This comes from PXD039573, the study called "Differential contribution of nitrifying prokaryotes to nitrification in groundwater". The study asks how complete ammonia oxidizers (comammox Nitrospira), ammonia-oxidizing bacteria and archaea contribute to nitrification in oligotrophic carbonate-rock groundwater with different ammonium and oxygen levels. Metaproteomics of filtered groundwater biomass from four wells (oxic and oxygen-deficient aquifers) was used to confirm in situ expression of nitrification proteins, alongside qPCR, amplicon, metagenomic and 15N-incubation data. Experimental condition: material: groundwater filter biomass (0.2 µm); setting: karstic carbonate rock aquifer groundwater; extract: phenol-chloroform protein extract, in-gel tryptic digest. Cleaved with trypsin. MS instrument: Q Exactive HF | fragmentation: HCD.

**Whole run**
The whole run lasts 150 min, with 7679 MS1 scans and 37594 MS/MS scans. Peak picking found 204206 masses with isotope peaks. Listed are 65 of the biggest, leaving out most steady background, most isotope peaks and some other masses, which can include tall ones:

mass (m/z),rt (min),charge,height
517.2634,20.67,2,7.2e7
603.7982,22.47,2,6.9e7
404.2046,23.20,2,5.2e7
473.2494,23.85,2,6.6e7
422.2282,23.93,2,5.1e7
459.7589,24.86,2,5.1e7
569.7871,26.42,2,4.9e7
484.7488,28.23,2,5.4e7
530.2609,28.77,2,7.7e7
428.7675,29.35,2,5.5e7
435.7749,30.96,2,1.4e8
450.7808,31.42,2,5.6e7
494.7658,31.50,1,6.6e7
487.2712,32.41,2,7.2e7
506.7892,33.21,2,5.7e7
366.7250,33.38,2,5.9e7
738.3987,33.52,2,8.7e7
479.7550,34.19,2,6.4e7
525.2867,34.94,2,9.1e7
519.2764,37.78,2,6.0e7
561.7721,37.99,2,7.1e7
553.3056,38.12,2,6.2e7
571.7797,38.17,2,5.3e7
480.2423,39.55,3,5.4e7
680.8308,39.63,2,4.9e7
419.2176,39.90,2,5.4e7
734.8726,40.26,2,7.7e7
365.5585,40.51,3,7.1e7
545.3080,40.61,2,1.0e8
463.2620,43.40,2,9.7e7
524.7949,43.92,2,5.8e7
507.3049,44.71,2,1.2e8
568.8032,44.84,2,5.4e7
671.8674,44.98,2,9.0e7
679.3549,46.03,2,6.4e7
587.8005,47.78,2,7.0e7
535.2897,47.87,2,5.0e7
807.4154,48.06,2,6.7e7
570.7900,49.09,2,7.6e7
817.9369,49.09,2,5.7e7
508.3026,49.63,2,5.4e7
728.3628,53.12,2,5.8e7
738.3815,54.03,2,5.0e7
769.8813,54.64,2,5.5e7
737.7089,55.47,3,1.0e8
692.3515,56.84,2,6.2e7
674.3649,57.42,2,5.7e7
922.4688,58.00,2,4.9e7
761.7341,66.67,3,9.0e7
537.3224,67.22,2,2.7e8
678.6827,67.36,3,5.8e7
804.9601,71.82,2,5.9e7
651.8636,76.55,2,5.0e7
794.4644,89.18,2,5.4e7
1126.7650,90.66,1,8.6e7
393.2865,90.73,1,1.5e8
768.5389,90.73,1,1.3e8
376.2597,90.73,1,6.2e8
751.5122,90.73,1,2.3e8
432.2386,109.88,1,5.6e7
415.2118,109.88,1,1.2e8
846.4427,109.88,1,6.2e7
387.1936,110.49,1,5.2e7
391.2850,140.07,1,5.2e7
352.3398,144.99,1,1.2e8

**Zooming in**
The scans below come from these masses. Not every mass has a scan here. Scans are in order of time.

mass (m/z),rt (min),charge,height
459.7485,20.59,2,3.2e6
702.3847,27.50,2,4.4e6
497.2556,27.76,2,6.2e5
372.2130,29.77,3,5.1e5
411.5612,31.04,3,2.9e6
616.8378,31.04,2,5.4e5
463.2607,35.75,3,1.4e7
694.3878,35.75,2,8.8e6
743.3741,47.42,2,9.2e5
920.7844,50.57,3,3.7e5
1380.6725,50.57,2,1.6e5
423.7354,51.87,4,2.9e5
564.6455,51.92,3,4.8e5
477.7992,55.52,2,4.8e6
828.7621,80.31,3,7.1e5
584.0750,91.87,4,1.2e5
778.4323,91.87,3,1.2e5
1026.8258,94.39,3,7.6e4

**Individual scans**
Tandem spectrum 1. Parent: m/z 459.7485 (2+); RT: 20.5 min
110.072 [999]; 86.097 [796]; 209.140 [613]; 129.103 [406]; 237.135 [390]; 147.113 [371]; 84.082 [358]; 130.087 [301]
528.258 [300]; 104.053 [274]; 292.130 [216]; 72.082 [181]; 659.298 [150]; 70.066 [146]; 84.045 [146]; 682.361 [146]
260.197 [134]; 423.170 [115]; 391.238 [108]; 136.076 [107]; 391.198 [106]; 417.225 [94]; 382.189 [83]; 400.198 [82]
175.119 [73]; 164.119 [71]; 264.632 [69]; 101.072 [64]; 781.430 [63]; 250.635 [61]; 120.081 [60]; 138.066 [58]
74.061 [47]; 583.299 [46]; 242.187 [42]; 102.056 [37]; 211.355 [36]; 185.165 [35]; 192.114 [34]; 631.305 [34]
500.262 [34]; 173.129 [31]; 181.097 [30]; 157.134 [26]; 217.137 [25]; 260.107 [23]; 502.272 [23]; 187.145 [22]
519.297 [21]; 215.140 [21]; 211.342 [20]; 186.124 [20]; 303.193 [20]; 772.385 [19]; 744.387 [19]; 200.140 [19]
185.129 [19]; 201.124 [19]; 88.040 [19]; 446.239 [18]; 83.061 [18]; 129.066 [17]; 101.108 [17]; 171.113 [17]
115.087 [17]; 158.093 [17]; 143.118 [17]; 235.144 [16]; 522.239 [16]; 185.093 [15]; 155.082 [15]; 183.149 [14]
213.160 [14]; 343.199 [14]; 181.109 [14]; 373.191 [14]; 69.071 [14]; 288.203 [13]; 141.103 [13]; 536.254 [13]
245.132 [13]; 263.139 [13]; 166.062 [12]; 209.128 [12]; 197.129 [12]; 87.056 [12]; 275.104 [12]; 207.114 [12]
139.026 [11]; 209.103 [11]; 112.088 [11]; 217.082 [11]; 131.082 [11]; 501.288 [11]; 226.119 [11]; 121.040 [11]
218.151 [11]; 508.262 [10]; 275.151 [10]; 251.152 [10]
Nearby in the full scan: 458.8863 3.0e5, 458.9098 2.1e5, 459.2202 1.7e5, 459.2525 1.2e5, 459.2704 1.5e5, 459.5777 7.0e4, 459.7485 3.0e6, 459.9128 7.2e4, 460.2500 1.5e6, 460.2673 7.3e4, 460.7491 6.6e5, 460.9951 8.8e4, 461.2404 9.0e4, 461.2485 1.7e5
Proposed peptide: HVYQMLK
Probability correct: 99%
Ions assigned: [(147.113, "y(1)+ +K"), (260.197, "y(2)+ +L"), (391.238, "y(3)+ +M"), (519.297, "y(4)+ +Q"), (682.361, "y(5)+ +Y"), (781.430, "y(6)+ +V"), (237.135, "b(2)+ +HV"), (400.198, "b(3)+ +Y"), (528.258, "b(4)+ +Q"), (264.632, "b(4)++"), (659.298, "b(5)+ +M"), (772.385, "b(6)+ +L"), (129.103, "y(1)-H2O+"), (130.087, "y(1)-NH3+"), (242.187, "y(2)-H2O+"), (501.288, "y(4)-H2O+"), (502.272, "y(4)-NH3+"), (382.189, "b(3)-H2O+"), (209.140, "a(2)+"), (500.262, "a(4)+"), (631.305, "a(5)+"), (744.387, "a(6)+"), (217.137, "int(ML-CO)"), (235.144, "int(VY-CO)"), (245.132, "int(ML)"), (260.107, "int(QM)"), (263.139, "int(VY)"), (292.130, "int(YQ)"), (373.191, "int(QML)"), (391.198, "int(VYQ)"), (423.170, "int(YQM)"), (522.239, "int(VYQM)"), (536.254, "int(YQML)"), (72.082, "imm(V)"), (84.045, "imm(Q-NH3)"), (84.082, "imm(K-NH3)"), (86.097, "imm(L/I)"), (101.072, "imm(Q)"), (101.108, "imm(K)"), (104.053, "imm(M)"), (110.072, "imm(H)"), (136.076, "imm(Y)")]

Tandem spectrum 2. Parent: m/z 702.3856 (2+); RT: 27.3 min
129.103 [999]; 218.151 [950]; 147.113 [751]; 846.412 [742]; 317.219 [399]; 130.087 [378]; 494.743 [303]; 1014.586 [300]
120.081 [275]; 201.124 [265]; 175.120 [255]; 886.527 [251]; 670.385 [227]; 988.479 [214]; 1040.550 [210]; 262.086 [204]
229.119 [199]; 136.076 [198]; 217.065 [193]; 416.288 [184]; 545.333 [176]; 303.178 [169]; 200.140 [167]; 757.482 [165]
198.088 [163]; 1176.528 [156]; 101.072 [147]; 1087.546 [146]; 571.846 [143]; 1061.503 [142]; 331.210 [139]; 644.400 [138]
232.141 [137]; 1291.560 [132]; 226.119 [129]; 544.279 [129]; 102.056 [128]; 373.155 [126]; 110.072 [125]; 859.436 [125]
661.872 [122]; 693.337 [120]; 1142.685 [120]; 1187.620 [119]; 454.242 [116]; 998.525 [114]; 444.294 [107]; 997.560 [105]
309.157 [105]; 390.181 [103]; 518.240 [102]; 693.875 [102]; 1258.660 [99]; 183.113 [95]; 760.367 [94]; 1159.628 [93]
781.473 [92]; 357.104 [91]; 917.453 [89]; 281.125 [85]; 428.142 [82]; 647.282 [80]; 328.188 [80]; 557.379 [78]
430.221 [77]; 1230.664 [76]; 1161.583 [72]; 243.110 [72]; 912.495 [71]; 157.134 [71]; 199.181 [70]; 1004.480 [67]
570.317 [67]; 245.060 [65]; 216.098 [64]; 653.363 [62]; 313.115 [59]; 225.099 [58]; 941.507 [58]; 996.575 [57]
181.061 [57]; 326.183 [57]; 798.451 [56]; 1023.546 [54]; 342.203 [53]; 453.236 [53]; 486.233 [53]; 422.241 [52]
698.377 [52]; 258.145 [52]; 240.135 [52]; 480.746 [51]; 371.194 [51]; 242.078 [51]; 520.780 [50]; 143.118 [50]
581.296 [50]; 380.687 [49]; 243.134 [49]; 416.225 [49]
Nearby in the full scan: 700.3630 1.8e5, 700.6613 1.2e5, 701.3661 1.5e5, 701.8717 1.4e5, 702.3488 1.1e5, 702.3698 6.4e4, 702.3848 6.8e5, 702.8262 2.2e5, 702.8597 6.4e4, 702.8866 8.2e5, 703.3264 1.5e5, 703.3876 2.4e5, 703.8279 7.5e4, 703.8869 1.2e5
Proposed peptide: M(+15.99)NKQELVN(+0.98)IVAK
Probability correct: 80%
Other candidates: something unlisted 20%
Ions assigned: [(147.113, "y(1)+ +K"), (218.151, "y(2)+ +A"), (317.219, "y(3)+ +V"), (545.333, "y(5)+ +N(+0.98)I"), (644.400, "y(6)+ +V"), (757.482, "y(7)+ +L"), (886.527, "y(8)+ +E"), (1014.586, "y(9)+ +Q"), (1142.685, "y(10)+ +K"), (571.846, "y(10)++"), (262.086, "b(2)+ +M(+15.99)N"), (390.181, "b(3)+ +K"), (518.240, "b(4)+ +Q"), (647.282, "b(5)+ +E"), (760.367, "b(6)+ +L"), (380.687, "b(6)++"), (859.436, "b(7)+ +V"), (430.221, "b(7)++"), (1087.546, "b(9)+ +N(+0.98)I"), (544.279, "b(9)++"), (129.103, "y(1)-H2O+"), (130.087, "y(1)-NH3+"), (200.140, "y(2)-H2O+"), (201.124, "y(2)-NH3+"), (996.575, "y(9)-H2O+"), (997.560, "y(9)-NH3+"), (198.088, "b(2)-CH4SO+"), (245.060, "b(2)-NH3+"), (326.183, "b(3)-CH4SO+"), (373.155, "b(3)-NH3+"), (454.242, "b(4)-CH4SO+"), (1023.546, "b(9)-CH4SO+"), (670.385, "parent-CH4SO++"), (693.875, "parent-NH3++"), (328.188, "int(LVN(+0.98))"), (342.203, "int(ELV)"), (371.194, "int(QEL)"), (101.072, "imm(Q)"), (102.056, "imm(E)")]

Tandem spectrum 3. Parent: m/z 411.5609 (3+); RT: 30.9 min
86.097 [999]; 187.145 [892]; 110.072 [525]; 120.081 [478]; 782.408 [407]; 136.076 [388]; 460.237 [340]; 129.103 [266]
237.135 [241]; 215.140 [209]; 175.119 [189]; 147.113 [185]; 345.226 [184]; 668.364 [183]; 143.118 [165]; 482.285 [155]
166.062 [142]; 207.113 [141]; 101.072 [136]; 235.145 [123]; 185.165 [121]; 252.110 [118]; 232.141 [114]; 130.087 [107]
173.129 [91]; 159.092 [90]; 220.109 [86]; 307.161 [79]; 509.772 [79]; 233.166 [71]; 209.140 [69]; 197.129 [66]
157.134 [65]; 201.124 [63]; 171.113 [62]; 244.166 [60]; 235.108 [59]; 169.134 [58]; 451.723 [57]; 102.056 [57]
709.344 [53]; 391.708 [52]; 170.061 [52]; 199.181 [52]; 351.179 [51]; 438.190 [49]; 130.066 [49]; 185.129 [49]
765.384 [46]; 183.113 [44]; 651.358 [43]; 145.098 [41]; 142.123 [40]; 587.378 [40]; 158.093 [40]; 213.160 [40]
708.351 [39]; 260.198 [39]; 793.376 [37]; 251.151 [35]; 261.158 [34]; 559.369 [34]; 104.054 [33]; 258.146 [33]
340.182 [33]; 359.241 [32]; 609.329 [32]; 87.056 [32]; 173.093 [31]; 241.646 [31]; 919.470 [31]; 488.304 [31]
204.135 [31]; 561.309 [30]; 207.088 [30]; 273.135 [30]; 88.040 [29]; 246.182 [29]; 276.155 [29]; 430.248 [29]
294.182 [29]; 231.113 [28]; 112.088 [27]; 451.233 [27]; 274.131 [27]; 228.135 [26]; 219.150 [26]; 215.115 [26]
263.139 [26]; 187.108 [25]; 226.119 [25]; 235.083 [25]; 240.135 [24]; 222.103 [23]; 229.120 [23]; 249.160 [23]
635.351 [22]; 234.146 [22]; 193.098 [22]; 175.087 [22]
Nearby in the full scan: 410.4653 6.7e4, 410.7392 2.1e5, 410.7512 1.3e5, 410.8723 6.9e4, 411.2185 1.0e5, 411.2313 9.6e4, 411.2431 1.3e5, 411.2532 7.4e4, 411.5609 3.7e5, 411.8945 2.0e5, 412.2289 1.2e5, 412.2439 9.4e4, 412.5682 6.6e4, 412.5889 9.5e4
Proposed peptide: TLVHNWHLGR
Probability correct: 99%
Ions assigned: [(175.119, "y(1)+ +R"), (232.141, "y(2)+ +G"), (345.226, "y(3)+ +L"), (482.285, "y(4)+ +H"), (241.646, "y(4)++"), (668.364, "y(5)+ +W"), (782.408, "y(6)+ +N"), (391.708, "y(6)++"), (919.470, "y(7)+ +H"), (460.237, "y(7)++"), (307.161, "y(7)+++"), (509.772, "y(8)++ +V"), (340.182, "y(8)+++"), (215.140, "b(2)+ +TL"), (158.093, "y(1)-NH3+"), (215.115, "y(2)-NH3+"), (765.384, "y(6)-NH3+"), (451.723, "y(7)-NH3++"), (197.129, "b(2)-H2O+"), (187.145, "a(2)+"), (143.118, "int(LG-CO)"), (171.113, "int(LG)"), (185.165, "int(LV-CO)"), (209.140, "int(VH-CO)"), (213.160, "int(LV)"), (237.135, "int(VH)"), (251.151, "int(HL)"), (252.110, "int(HN)"), (351.179, "int(VHN)"), (438.190, "int(HNW)"), (86.097, "imm(L/I)"), (87.056, "imm(N)"), (110.072, "imm(H)"), (112.088, "imm(R-NH3)"), (159.092, "imm(W)")]

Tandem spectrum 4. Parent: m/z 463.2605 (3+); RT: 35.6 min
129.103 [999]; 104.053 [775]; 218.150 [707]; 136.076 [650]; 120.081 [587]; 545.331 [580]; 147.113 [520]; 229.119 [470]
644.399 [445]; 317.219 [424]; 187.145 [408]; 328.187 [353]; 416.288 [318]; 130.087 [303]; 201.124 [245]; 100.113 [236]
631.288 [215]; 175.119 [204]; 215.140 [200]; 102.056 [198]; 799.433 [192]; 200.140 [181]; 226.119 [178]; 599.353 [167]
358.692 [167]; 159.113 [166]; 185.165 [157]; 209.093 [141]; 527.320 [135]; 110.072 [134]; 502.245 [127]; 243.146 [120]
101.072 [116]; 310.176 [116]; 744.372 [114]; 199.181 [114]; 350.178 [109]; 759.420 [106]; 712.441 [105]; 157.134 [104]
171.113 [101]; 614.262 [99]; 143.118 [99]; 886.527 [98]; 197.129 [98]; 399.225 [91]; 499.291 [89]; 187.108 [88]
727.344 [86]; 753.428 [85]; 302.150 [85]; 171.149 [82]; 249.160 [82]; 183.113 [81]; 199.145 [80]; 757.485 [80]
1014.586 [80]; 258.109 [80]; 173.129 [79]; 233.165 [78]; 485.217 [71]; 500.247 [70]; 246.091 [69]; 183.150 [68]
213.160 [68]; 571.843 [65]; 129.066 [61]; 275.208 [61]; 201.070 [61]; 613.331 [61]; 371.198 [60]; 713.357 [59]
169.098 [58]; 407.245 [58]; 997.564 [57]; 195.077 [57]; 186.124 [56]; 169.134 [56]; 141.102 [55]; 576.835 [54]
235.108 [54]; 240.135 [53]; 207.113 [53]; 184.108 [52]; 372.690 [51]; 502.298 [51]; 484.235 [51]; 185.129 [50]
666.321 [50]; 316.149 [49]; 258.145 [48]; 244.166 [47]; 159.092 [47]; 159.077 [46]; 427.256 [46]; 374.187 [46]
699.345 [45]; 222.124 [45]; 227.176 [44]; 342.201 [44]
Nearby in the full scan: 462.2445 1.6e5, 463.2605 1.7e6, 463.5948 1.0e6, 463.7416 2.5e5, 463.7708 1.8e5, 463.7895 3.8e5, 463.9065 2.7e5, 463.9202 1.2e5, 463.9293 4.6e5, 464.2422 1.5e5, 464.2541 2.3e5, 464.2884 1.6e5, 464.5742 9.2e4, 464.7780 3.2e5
Proposed peptide: MNKQELVN(+0.98)IVAK
Probability correct: 98%
Ions assigned: [(147.113, "y(1)+ +K"), (218.150, "y(2)+ +A"), (317.219, "y(3)+ +V"), (159.113, "y(3)++"), (545.331, "y(5)+ +N(+0.98)I"), (644.399, "y(6)+ +V"), (757.485, "y(7)+ +L"), (886.527, "y(8)+ +E"), (1014.586, "y(9)+ +Q"), (571.843, "y(10)++ +K"), (246.091, "b(2)+ +MN"), (374.187, "b(3)+ +K"), (502.245, "b(4)+ +Q"), (631.288, "b(5)+ +E"), (316.149, "b(5)++"), (744.372, "b(6)+ +L"), (372.690, "b(6)++"), (129.103, "y(1)-H2O+"), (130.087, "y(1)-NH3+"), (200.140, "y(2)-H2O+"), (201.124, "y(2)-NH3+"), (997.564, "y(9)-NH3+"), (484.235, "b(4)-H2O+"), (485.217, "b(4)-NH3+"), (614.262, "b(5)-NH3+"), (727.344, "b(6)-NH3+"), (328.187, "int(LVN(+0.98))"), (342.201, "int(ELV)"), (399.225, "int(N(+0.98)IVA)"), (427.256, "int(VN(+0.98)IV)"), (499.291, "int(KQEL)"), (500.247, "int(NKQE)"), (101.072, "imm(Q)"), (102.056, "imm(E)"), (104.053, "imm(M)")]

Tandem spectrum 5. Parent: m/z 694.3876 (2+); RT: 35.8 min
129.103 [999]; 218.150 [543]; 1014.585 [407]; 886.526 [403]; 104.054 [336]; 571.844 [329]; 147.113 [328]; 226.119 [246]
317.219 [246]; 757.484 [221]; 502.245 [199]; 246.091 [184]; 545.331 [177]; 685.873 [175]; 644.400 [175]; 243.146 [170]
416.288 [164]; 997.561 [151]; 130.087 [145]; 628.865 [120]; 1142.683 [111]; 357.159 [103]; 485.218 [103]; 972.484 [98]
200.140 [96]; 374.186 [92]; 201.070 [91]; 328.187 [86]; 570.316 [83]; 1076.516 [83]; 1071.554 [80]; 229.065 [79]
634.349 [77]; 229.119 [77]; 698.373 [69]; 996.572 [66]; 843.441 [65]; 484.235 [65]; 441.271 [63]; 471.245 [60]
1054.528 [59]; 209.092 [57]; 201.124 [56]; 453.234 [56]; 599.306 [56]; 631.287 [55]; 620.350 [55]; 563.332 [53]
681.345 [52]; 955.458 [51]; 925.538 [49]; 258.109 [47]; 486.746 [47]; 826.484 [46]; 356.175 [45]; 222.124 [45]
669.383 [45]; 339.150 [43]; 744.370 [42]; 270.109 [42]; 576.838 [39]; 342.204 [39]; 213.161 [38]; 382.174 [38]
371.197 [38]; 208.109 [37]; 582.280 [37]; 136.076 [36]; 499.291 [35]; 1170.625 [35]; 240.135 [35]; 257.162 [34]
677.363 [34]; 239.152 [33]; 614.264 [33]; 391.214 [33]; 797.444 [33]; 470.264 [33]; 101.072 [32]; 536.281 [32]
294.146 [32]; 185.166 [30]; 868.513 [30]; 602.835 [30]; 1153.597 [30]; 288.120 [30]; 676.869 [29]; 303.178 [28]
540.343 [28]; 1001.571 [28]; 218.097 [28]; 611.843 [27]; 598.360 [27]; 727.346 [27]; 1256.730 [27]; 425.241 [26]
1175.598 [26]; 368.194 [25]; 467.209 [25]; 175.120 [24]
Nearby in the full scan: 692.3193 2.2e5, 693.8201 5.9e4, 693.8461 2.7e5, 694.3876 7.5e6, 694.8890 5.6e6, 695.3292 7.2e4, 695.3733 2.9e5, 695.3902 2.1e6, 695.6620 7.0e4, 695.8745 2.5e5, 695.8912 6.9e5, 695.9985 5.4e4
The same neutral mass as scan 4, in a different charge state and at about the same time. The peaks in common include that scan's y(2)+, y(3)+, y(5)+, y(6)+, y(7)+, y(8)+, y(9)+ and y(10)++.
Proposed peptide: MNKQELVN(+0.98)IVAK
Probability correct: 75%
Other candidates: something unlisted 25%
Ions assigned: [(147.113, "y(1)+ +K"), (218.150, "y(2)+ +A"), (317.219, "y(3)+ +V"), (545.331, "y(5)+ +N(+0.98)I"), (644.400, "y(6)+ +V"), (757.484, "y(7)+ +L"), (886.526, "y(8)+ +E"), (1014.585, "y(9)+ +Q"), (1142.683, "y(10)+ +K"), (571.844, "y(10)++"), (1256.730, "y(11)+ +N"), (628.865, "y(11)++"), (246.091, "b(2)+ +MN"), (374.186, "b(3)+ +K"), (502.245, "b(4)+ +Q"), (631.287, "b(5)+ +E"), (744.370, "b(6)+ +L"), (843.441, "b(7)+ +V"), (1071.554, "b(9)+ +N(+0.98)I"), (536.281, "b(9)++"), (1170.625, "b(10)+ +V"), (129.103, "y(1)-H2O+"), (130.087, "y(1)-NH3+"), (200.140, "y(2)-H2O+"), (201.124, "y(2)-NH3+"), (868.513, "y(8)-H2O+"), (996.572, "y(9)-H2O+"), (997.561, "y(9)-NH3+"), (563.332, "y(10)-NH3++"), (620.350, "y(11)-NH3++"), (229.065, "b(2)-NH3+"), (356.175, "b(3)-H2O+"), (357.159, "b(3)-NH3+"), (484.235, "b(4)-H2O+"), (485.218, "b(4)-NH3+"), (614.264, "b(5)-NH3+"), (727.346, "b(6)-NH3+"), (1054.528, "b(9)-NH3+"), (1153.597, "b(10)-NH3+"), (218.097, "a(2)+"), (685.873, "parent-NH3++"), (185.166, "int(LV-CO)"), (213.161, "int(LV)"), (229.119, "int(N(+0.98)I)"), (243.146, "int(NK)"), (257.162, "int(KQ)"), (258.109, "int(QE)"), (328.187, "int(LVN(+0.98))"), (342.204, "int(ELV)"), (441.271, "int(LVN(+0.98)I)"), (470.264, "int(QELV)"), (499.291, "int(KQEL)"), (101.072, "imm(Q)"), (104.054, "imm(M)")]

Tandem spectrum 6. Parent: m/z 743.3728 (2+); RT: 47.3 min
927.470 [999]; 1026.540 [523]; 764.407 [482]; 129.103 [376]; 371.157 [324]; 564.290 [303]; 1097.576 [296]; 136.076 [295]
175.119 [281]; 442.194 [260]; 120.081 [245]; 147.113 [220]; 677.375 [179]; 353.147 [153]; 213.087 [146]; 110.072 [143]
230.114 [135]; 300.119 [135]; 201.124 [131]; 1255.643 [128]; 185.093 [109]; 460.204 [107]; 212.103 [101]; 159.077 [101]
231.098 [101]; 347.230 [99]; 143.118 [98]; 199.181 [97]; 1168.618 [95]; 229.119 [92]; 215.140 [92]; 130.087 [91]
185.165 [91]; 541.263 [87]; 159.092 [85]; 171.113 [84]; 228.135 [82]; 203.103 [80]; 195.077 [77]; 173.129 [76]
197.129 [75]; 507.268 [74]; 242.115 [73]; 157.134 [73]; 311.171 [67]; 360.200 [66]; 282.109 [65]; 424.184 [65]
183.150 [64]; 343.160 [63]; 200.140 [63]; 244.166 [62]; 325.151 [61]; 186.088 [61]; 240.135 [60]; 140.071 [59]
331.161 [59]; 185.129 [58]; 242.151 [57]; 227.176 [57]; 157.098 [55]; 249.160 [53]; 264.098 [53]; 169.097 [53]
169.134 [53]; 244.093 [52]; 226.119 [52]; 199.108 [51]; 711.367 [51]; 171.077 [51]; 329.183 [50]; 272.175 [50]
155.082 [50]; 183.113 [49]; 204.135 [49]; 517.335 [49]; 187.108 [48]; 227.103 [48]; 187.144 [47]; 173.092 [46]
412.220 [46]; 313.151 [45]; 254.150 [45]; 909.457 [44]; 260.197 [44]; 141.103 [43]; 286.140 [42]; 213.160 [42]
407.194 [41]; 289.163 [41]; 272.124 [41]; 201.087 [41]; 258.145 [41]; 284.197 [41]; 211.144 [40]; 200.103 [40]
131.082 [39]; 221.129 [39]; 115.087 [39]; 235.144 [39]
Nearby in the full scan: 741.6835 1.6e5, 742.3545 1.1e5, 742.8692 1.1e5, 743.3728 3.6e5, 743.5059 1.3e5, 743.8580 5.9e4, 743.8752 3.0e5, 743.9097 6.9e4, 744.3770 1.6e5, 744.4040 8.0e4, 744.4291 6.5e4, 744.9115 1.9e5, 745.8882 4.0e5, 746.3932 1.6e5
Proposed peptide: ETSAAVYSLGFANR
Probability correct: 99%
Ions assigned: [(175.119, "y(1)+ +R"), (289.163, "y(2)+ +N"), (360.200, "y(3)+ +A"), (507.268, "y(4)+ +F"), (564.290, "y(5)+ +G"), (677.375, "y(6)+ +L"), (764.407, "y(7)+ +S"), (927.470, "y(8)+ +Y"), (1026.540, "y(9)+ +V"), (1097.576, "y(10)+ +A"), (1168.618, "y(11)+ +A"), (1255.643, "y(12)+ +S"), (231.098, "b(2)+ +ET"), (460.204, "b(5)+ +SAA"), (909.457, "y(8)-H2O+"), (213.087, "b(2)-H2O+"), (300.119, "b(3)-H2O+"), (371.157, "b(4)-H2O+"), (442.194, "b(5)-H2O+"), (541.263, "b(6)-H2O+"), (203.103, "a(2)+"), (131.082, "int(SA-CO)"), (143.118, "int(AV-CO)"), (159.077, "int(SA)"), (171.113, "int(AV)"), (173.129, "int(SL-CO)"), (183.113, "int(SL-H2O)"), (186.088, "int(AN)"), (201.124, "int(SL)"), (212.103, "int(SAA-H2O)"), (230.114, "int(SAA)"), (240.135, "int(SLG-H2O)"), (242.151, "int(AAV)"), (258.145, "int(SLG)"), (329.183, "int(SAAV)"), (331.161, "int(TSAA)"), (120.081, "imm(F)"), (136.076, "imm(Y)")]

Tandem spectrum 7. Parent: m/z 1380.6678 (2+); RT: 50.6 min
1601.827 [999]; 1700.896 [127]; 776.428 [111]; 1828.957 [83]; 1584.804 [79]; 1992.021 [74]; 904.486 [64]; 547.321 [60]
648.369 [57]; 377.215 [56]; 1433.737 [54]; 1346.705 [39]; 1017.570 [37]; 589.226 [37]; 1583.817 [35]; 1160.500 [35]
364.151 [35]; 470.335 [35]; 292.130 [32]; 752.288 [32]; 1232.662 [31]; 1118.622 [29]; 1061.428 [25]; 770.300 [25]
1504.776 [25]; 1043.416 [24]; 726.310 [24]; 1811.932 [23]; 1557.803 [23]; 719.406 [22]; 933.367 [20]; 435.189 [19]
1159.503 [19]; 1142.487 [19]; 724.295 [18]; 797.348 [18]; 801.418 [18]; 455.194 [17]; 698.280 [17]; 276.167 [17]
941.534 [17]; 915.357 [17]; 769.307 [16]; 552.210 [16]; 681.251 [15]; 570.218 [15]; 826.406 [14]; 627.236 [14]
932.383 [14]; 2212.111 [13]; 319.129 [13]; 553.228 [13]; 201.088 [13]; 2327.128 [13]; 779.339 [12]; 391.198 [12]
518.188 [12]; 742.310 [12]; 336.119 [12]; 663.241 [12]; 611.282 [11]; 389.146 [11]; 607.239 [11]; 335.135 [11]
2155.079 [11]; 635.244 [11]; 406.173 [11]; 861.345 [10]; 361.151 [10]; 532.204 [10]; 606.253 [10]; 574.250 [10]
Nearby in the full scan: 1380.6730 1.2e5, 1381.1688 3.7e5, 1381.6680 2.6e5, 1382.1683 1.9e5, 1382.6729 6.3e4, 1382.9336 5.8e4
Proposed peptide: AEYANGYYQVPTSNGTLPGATGTAGRGS
Probability correct: 90%
Ions assigned: [(201.088, "b(2)+ +AE"), (364.151, "b(3)+ +Y"), (435.189, "b(4)+ +A"), (606.253, "b(6)+ +NG"), (769.307, "b(7)+ +Y"), (932.383, "b(8)+ +Y"), (1159.503, "b(10)+ +QV"), (532.204, "b(5)-NH3+"), (589.226, "b(6)-NH3+"), (752.288, "b(7)-NH3+"), (915.357, "b(8)-NH3+"), (1043.416, "b(9)-NH3+"), (1142.487, "b(10)-NH3+")]

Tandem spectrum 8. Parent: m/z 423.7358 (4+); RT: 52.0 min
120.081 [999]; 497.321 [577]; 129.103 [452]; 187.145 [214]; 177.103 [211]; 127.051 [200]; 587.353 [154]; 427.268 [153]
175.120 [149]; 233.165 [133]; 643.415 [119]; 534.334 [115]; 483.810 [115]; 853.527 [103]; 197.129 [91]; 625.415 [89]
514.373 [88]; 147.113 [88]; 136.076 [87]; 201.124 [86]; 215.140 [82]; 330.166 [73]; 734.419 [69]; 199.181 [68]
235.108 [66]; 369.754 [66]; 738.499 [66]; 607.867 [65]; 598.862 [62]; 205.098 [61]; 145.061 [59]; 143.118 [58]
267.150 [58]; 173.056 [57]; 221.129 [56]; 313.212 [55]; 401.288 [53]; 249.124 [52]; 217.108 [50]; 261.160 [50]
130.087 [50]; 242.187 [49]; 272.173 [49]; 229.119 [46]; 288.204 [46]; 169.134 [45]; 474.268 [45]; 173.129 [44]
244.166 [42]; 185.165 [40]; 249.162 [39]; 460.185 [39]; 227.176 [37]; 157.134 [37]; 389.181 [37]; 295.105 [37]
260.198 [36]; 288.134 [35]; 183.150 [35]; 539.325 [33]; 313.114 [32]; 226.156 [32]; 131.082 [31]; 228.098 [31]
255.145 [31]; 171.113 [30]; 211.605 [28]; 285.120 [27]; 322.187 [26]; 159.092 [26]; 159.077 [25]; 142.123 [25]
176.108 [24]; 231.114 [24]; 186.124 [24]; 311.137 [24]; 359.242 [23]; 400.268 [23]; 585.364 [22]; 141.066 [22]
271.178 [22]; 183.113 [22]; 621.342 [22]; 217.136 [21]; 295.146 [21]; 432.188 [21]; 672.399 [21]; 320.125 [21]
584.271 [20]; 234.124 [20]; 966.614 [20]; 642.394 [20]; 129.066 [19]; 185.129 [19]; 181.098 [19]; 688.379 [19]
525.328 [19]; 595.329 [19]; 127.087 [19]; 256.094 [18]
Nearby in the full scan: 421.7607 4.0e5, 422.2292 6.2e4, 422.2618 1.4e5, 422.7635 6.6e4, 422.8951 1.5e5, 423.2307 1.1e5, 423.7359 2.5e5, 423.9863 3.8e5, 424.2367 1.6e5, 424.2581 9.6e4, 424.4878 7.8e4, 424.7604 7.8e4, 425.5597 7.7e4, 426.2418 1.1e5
Proposed peptide: GDGTFFTIDLKPKPR
Probability correct: 99%
Ions assigned: [(175.120, "y(1)+ +R"), (272.173, "y(2)+ +P"), (400.268, "y(3)+ +K"), (497.321, "y(4)+ +P"), (249.162, "y(4)++"), (625.415, "y(5)+ +K"), (313.212, "y(5)++"), (738.499, "y(6)+ +L"), (369.754, "y(6)++"), (853.527, "y(7)+ +D"), (427.268, "y(7)++"), (966.614, "y(8)+ +I"), (483.810, "y(8)++"), (534.334, "y(9)++ +T"), (607.867, "y(10)++ +F"), (173.056, "b(2)+ +GD"), (255.145, "y(2)-NH3+"), (525.328, "y(9)-H2O++"), (598.862, "y(10)-H2O++"), (672.399, "y(11)-H2O++"), (313.114, "b(4)-H2O+"), (460.185, "b(5)-H2O+"), (145.061, "a(2)+"), (131.082, "int(GT-CO)"), (141.066, "int(GT-H2O)"), (159.077, "int(GT)"), (187.145, "int(TI-CO)"), (197.129, "int(TI-H2O)"), (201.124, "int(ID-CO)"), (215.140, "int(TI)"), (221.129, "int(TF-CO)"), (226.156, "int(KP)"), (229.119, "int(ID)"), (231.114, "int(TF-H2O)"), (242.187, "int(LK)"), (249.124, "int(TF)"), (267.150, "int(FF-CO)"), (295.146, "int(FF)"), (330.166, "int(TID)"), (120.081, "imm(F)")]

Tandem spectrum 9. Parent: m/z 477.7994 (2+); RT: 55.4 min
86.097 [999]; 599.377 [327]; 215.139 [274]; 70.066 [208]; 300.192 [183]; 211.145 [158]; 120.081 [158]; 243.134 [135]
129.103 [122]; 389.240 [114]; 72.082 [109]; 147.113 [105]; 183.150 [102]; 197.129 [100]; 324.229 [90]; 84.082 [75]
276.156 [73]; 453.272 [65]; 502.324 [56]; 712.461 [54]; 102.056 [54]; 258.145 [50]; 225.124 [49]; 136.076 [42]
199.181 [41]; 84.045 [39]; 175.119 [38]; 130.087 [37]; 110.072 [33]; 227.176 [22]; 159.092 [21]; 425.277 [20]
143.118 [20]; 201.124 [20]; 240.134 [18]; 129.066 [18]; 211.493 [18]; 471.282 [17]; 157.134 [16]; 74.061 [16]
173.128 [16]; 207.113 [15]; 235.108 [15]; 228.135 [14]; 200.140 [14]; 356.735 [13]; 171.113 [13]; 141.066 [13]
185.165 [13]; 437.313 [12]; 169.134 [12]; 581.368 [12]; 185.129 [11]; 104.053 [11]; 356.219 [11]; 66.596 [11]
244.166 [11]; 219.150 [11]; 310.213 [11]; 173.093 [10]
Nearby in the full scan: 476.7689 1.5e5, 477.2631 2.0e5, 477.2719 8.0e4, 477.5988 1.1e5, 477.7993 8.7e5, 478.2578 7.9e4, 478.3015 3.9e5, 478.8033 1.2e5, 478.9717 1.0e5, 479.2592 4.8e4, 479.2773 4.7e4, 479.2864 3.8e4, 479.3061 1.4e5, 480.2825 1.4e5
Proposed peptide: EILPLLEK
Probability correct: 99%
Ions assigned: [(147.113, "y(1)+ +K"), (276.156, "y(2)+ +E"), (389.240, "y(3)+ +L"), (502.324, "y(4)+ +L"), (599.377, "y(5)+ +P"), (300.192, "y(5)++"), (712.461, "y(6)+ +L"), (356.735, "y(6)++"), (243.134, "b(2)+ +EI"), (356.219, "b(3)+ +L"), (453.272, "b(4)+ +P"), (129.103, "y(1)-H2O+"), (130.087, "y(1)-NH3+"), (258.145, "y(2)-H2O+"), (581.368, "y(5)-H2O+"), (225.124, "b(2)-H2O+"), (102.056, "a(1)+"), (215.139, "a(2)+"), (425.277, "a(4)+"), (183.150, "int(LP-CO)"), (199.181, "int(IL-CO)"), (211.145, "int(LP)"), (227.176, "int(IL)"), (324.229, "int(ILP)"), (437.313, "int(ILPL)"), (70.066, "imm(P)"), (84.045, "imm(E-H2O)"), (84.082, "imm(K-NH3)"), (86.097, "imm(L/I)")]

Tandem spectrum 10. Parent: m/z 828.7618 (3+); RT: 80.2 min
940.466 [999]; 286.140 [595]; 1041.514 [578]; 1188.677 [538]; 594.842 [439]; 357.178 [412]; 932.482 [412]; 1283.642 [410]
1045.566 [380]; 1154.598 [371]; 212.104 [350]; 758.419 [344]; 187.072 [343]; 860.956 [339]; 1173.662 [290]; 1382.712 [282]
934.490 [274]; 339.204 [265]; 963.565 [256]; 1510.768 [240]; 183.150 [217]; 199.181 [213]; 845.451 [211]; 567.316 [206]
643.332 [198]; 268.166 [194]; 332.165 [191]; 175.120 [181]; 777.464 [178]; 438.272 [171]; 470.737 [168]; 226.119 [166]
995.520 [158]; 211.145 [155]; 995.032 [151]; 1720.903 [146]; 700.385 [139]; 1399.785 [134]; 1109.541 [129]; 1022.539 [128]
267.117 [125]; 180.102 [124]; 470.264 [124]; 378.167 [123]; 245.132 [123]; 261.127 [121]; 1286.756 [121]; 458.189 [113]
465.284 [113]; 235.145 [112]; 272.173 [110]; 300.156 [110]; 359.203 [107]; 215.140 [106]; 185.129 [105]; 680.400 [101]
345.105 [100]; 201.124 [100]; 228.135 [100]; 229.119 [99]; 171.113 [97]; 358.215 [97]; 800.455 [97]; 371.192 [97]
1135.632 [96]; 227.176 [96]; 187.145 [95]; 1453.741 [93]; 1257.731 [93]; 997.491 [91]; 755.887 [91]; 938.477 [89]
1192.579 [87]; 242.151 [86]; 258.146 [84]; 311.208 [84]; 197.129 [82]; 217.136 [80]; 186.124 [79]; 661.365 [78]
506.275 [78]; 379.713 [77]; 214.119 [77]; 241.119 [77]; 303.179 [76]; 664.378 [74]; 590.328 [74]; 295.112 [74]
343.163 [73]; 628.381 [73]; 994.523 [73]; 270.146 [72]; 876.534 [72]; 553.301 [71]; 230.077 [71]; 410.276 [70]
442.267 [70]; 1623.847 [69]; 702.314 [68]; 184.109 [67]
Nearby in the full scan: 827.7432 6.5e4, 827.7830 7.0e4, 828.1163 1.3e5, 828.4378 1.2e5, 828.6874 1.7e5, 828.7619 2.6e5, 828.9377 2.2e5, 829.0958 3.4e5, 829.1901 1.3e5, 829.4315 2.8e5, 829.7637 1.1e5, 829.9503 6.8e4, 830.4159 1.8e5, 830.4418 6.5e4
Proposed peptide: DAVALMFPLGAVEITPSEHFSPR
Probability correct: 90%
Ions assigned: [(175.120, "y(1)+ +R"), (272.173, "y(2)+ +P"), (359.203, "y(3)+ +S"), (506.275, "y(4)+ +F"), (643.332, "y(5)+ +H"), (187.072, "b(2)+ +DA"), (286.140, "b(3)+ +V"), (357.178, "b(4)+ +A"), (470.264, "b(5)+ +L"), (258.146, "a(3)+"), (442.267, "a(5)+")]

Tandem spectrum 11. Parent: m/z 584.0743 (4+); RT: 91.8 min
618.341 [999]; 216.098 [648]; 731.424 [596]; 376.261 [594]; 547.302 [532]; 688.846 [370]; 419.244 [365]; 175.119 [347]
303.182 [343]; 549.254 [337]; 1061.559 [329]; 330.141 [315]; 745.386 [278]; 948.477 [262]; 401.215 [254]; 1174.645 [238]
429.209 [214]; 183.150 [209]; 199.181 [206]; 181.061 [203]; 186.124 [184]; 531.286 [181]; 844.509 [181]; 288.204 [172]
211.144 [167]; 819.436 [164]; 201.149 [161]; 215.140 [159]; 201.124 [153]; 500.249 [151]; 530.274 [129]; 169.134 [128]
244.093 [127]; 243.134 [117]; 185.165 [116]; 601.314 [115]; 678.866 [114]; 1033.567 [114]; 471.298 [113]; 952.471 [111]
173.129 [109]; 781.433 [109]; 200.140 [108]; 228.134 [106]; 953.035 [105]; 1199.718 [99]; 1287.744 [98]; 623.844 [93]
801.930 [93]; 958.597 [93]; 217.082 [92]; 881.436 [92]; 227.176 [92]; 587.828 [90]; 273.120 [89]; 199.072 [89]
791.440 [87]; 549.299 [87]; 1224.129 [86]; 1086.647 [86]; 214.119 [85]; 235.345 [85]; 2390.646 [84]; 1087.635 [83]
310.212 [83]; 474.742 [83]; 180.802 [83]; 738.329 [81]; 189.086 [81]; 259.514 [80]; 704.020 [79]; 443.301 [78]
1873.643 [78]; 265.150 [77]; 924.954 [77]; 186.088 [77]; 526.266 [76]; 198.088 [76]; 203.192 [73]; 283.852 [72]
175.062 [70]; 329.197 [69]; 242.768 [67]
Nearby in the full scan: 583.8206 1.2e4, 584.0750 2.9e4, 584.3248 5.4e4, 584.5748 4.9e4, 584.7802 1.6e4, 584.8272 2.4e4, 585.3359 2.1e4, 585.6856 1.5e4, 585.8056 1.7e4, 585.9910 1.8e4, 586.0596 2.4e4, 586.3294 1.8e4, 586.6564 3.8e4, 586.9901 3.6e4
Proposed peptide: SQNVPIDDKHIEIIIAQMLR
Probability correct: 99%
Ions assigned: [(175.119, "y(1)+ +R"), (288.204, "y(2)+ +L"), (419.244, "y(3)+ +M"), (547.302, "y(4)+ +Q"), (618.341, "y(5)+ +A"), (731.424, "y(6)+ +I"), (844.509, "y(7)+ +I"), (1199.718, "y(10)+ +IEI"), (953.035, "y(16)++"), (216.098, "b(2)+ +SQ"), (330.141, "b(3)+ +N"), (429.209, "b(4)+ +V"), (526.266, "b(5)+ +P"), (688.846, "b(12)++"), (745.386, "b(13)++ +I"), (801.930, "b(14)++ +I"), (530.274, "y(4)-NH3+"), (601.314, "y(5)-NH3+"), (198.088, "b(2)-H2O+"), (199.072, "b(2)-NH3+"), (401.215, "a(4)+"), (183.150, "int(PI-CO)"), (186.124, "int(NV-CO)"), (199.181, "int(II-CO)"), (211.144, "int(PI)"), (214.119, "int(NV)"), (215.140, "int(IE-CO)"), (227.176, "int(II)"), (243.134, "int(IE)"), (310.212, "int(VPI)")]

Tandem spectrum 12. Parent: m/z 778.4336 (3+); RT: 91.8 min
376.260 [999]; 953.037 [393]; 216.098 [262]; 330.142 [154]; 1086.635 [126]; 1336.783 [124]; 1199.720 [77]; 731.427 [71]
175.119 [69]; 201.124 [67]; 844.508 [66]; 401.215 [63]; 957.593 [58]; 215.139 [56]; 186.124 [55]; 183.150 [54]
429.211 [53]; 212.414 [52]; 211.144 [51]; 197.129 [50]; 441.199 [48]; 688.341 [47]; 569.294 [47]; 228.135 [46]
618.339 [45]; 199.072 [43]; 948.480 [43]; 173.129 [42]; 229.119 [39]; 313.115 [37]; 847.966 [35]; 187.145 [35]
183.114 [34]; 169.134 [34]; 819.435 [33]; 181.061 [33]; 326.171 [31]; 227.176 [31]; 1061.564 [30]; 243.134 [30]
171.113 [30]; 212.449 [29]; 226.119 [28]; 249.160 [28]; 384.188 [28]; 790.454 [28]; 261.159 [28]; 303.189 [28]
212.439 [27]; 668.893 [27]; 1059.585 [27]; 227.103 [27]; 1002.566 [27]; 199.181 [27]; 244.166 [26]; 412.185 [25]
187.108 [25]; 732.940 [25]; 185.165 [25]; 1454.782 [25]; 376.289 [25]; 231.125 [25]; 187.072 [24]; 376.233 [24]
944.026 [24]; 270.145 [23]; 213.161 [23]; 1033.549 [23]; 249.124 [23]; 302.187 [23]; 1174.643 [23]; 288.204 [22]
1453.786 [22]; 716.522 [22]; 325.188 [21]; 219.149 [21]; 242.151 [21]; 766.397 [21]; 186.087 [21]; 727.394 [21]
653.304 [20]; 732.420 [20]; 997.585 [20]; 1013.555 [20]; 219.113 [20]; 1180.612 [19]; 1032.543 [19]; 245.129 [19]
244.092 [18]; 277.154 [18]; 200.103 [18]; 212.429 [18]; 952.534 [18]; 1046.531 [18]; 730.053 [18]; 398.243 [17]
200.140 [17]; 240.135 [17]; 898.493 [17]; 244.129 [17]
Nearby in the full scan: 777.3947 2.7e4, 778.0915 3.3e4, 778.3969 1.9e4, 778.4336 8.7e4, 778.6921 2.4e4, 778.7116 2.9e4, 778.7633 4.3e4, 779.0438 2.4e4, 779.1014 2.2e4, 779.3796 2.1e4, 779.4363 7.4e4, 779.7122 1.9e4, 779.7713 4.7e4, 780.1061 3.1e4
The same neutral mass as scan 11, in a different charge state and at about the same time. The peaks in common include that scan's b(4)+, y(1)+, y(2)+, y(5)+, y(6)+, y(7)+, y(10)+ and y(16)++.
Proposed peptide: SQNVPIDDKHIEIIIAQMLR
Probability correct: 99%
Ions assigned: [(175.119, "y(1)+ +R"), (288.204, "y(2)+ +L"), (618.339, "y(5)+ +AQM"), (731.427, "y(6)+ +I"), (844.508, "y(7)+ +I"), (957.593, "y(8)+ +I"), (1086.635, "y(9)+ +E"), (1199.720, "y(10)+ +I"), (1336.783, "y(11)+ +H"), (668.893, "y(11)++"), (732.940, "y(12)++ +K"), (790.454, "y(13)++ +D"), (847.966, "y(14)++ +D"), (953.037, "y(16)++ +PI"), (1002.566, "y(17)++ +V"), (1059.585, "y(18)++ +N"), (216.098, "b(2)+ +SQ"), (330.142, "b(3)+ +N"), (429.211, "b(4)+ +V"), (944.026, "y(16)-H2O++"), (199.072, "b(2)-NH3+"), (313.115, "b(3)-NH3+"), (412.185, "b(4)-NH3+"), (401.215, "a(4)+"), (326.171, "int(PID)"), (441.199, "int(PIDD)"), (569.294, "int(PIDDK)")]

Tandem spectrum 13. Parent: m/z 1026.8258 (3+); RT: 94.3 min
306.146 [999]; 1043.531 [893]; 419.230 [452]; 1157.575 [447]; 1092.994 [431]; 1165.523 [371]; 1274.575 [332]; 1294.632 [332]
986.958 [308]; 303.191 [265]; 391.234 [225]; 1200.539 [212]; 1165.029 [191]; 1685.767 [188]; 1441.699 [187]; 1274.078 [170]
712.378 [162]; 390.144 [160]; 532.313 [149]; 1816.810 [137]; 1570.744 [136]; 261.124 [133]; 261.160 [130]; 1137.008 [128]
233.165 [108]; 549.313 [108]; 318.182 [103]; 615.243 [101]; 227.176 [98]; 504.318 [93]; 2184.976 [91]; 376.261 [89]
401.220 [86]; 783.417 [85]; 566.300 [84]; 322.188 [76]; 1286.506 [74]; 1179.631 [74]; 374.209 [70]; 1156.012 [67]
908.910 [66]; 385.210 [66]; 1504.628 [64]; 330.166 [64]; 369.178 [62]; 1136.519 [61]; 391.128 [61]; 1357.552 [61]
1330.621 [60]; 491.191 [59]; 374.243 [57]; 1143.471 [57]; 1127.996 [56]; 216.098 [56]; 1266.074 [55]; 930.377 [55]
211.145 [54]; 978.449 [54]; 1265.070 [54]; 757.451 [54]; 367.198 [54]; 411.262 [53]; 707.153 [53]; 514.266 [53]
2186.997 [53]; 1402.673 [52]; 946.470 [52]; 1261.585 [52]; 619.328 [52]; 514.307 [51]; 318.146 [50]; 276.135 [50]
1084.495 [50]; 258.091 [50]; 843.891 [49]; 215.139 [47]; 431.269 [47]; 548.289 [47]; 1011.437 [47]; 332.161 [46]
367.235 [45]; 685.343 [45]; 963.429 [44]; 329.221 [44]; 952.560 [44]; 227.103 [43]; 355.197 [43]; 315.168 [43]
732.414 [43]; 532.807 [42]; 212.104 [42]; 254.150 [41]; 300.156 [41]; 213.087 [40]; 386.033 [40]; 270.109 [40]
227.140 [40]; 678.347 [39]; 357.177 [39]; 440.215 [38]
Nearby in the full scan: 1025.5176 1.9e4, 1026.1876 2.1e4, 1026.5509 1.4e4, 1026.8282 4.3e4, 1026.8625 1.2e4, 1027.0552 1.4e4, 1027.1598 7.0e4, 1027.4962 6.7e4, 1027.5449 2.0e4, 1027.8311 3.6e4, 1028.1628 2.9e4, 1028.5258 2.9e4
Proposed peptide: TGFIIFAGSPDGVMDEFHNPYAYNLFR
Probability correct: 99%
Ions assigned: [(322.188, "y(2)+ +FR"), (549.313, "y(4)+ +NL"), (712.378, "y(5)+ +Y"), (783.417, "y(6)+ +A"), (946.470, "y(7)+ +Y"), (1043.531, "y(8)+ +P"), (1157.575, "y(9)+ +N"), (1294.632, "y(10)+ +H"), (1441.699, "y(11)+ +F"), (1570.744, "y(12)+ +E"), (1685.767, "y(13)+ +D"), (1816.810, "y(14)+ +M"), (908.910, "y(14)++"), (986.958, "y(16)++ +GV"), (2184.976, "y(18)+ +PD"), (1092.994, "y(18)++"), (1136.519, "y(19)++ +S"), (1165.029, "y(20)++ +G"), (1200.539, "y(21)++ +A"), (1274.078, "y(22)++ +F"), (1330.621, "y(23)++ +I"), (306.146, "b(3)+ +TGF"), (419.230, "b(4)+ +I"), (532.313, "b(5)+ +I"), (978.449, "y(16)-NH3++"), (1127.996, "y(19)-NH3++"), (1156.012, "y(20)-H2O++"), (1265.070, "y(22)-H2O++"), (401.220, "b(4)-H2O+"), (514.307, "b(5)-H2O+"), (732.414, "b(7)-H2O+"), (391.234, "a(4)+"), (504.318, "a(5)+"), (212.104, "int(NP)"), (213.087, "int(PD)"), (216.098, "int(AGS)"), (227.176, "int(II)"), (233.165, "int(FI-CO)"), (261.124, "int(PY)"), (261.160, "int(FI)"), (270.109, "int(PDG)"), (276.135, "int(FAG)"), (318.182, "int(GFI)"), (332.161, "int(PYA)"), (369.178, "int(PDGV)"), (374.243, "int(FII)"), (431.269, "int(GFII)"), (615.243, "int(PDGVMD)"), (1165.523, "y(20)++ 13C"), (1274.575, "y(22)++ 13C")]

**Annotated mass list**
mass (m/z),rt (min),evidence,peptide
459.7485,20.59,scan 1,HVYQMLK
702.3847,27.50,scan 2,M(+15.99)NKQELVN(+0.98)IVAK (uncertain)
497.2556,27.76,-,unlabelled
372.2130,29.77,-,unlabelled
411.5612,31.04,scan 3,TLVHNWHLGR
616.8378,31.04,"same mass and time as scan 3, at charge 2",TLVHNWHLGR
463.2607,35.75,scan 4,MNKQELVN(+0.98)IVAK
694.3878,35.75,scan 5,MNKQELVN(+0.98)IVAK (uncertain)
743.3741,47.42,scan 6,ETSAAVYSLGFANR
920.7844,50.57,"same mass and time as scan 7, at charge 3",AEYANGYYQVPTSNGTLPGATGTAGRGS
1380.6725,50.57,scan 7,AEYANGYYQVPTSNGTLPGATGTAGRGS
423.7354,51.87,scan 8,GDGTFFTIDLKPKPR
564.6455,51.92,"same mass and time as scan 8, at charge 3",GDGTFFTIDLKPKPR
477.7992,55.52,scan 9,EILPLLEK
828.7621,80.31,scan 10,DAVALMFPLGAVEITPSEHFSPR
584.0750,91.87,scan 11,SQNVPIDDKHIEIIIAQMLR
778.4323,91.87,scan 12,SQNVPIDDKHIEIIIAQMLR
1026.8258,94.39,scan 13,TGFIIFAGSPDGVMDEFHNPYAYNLFR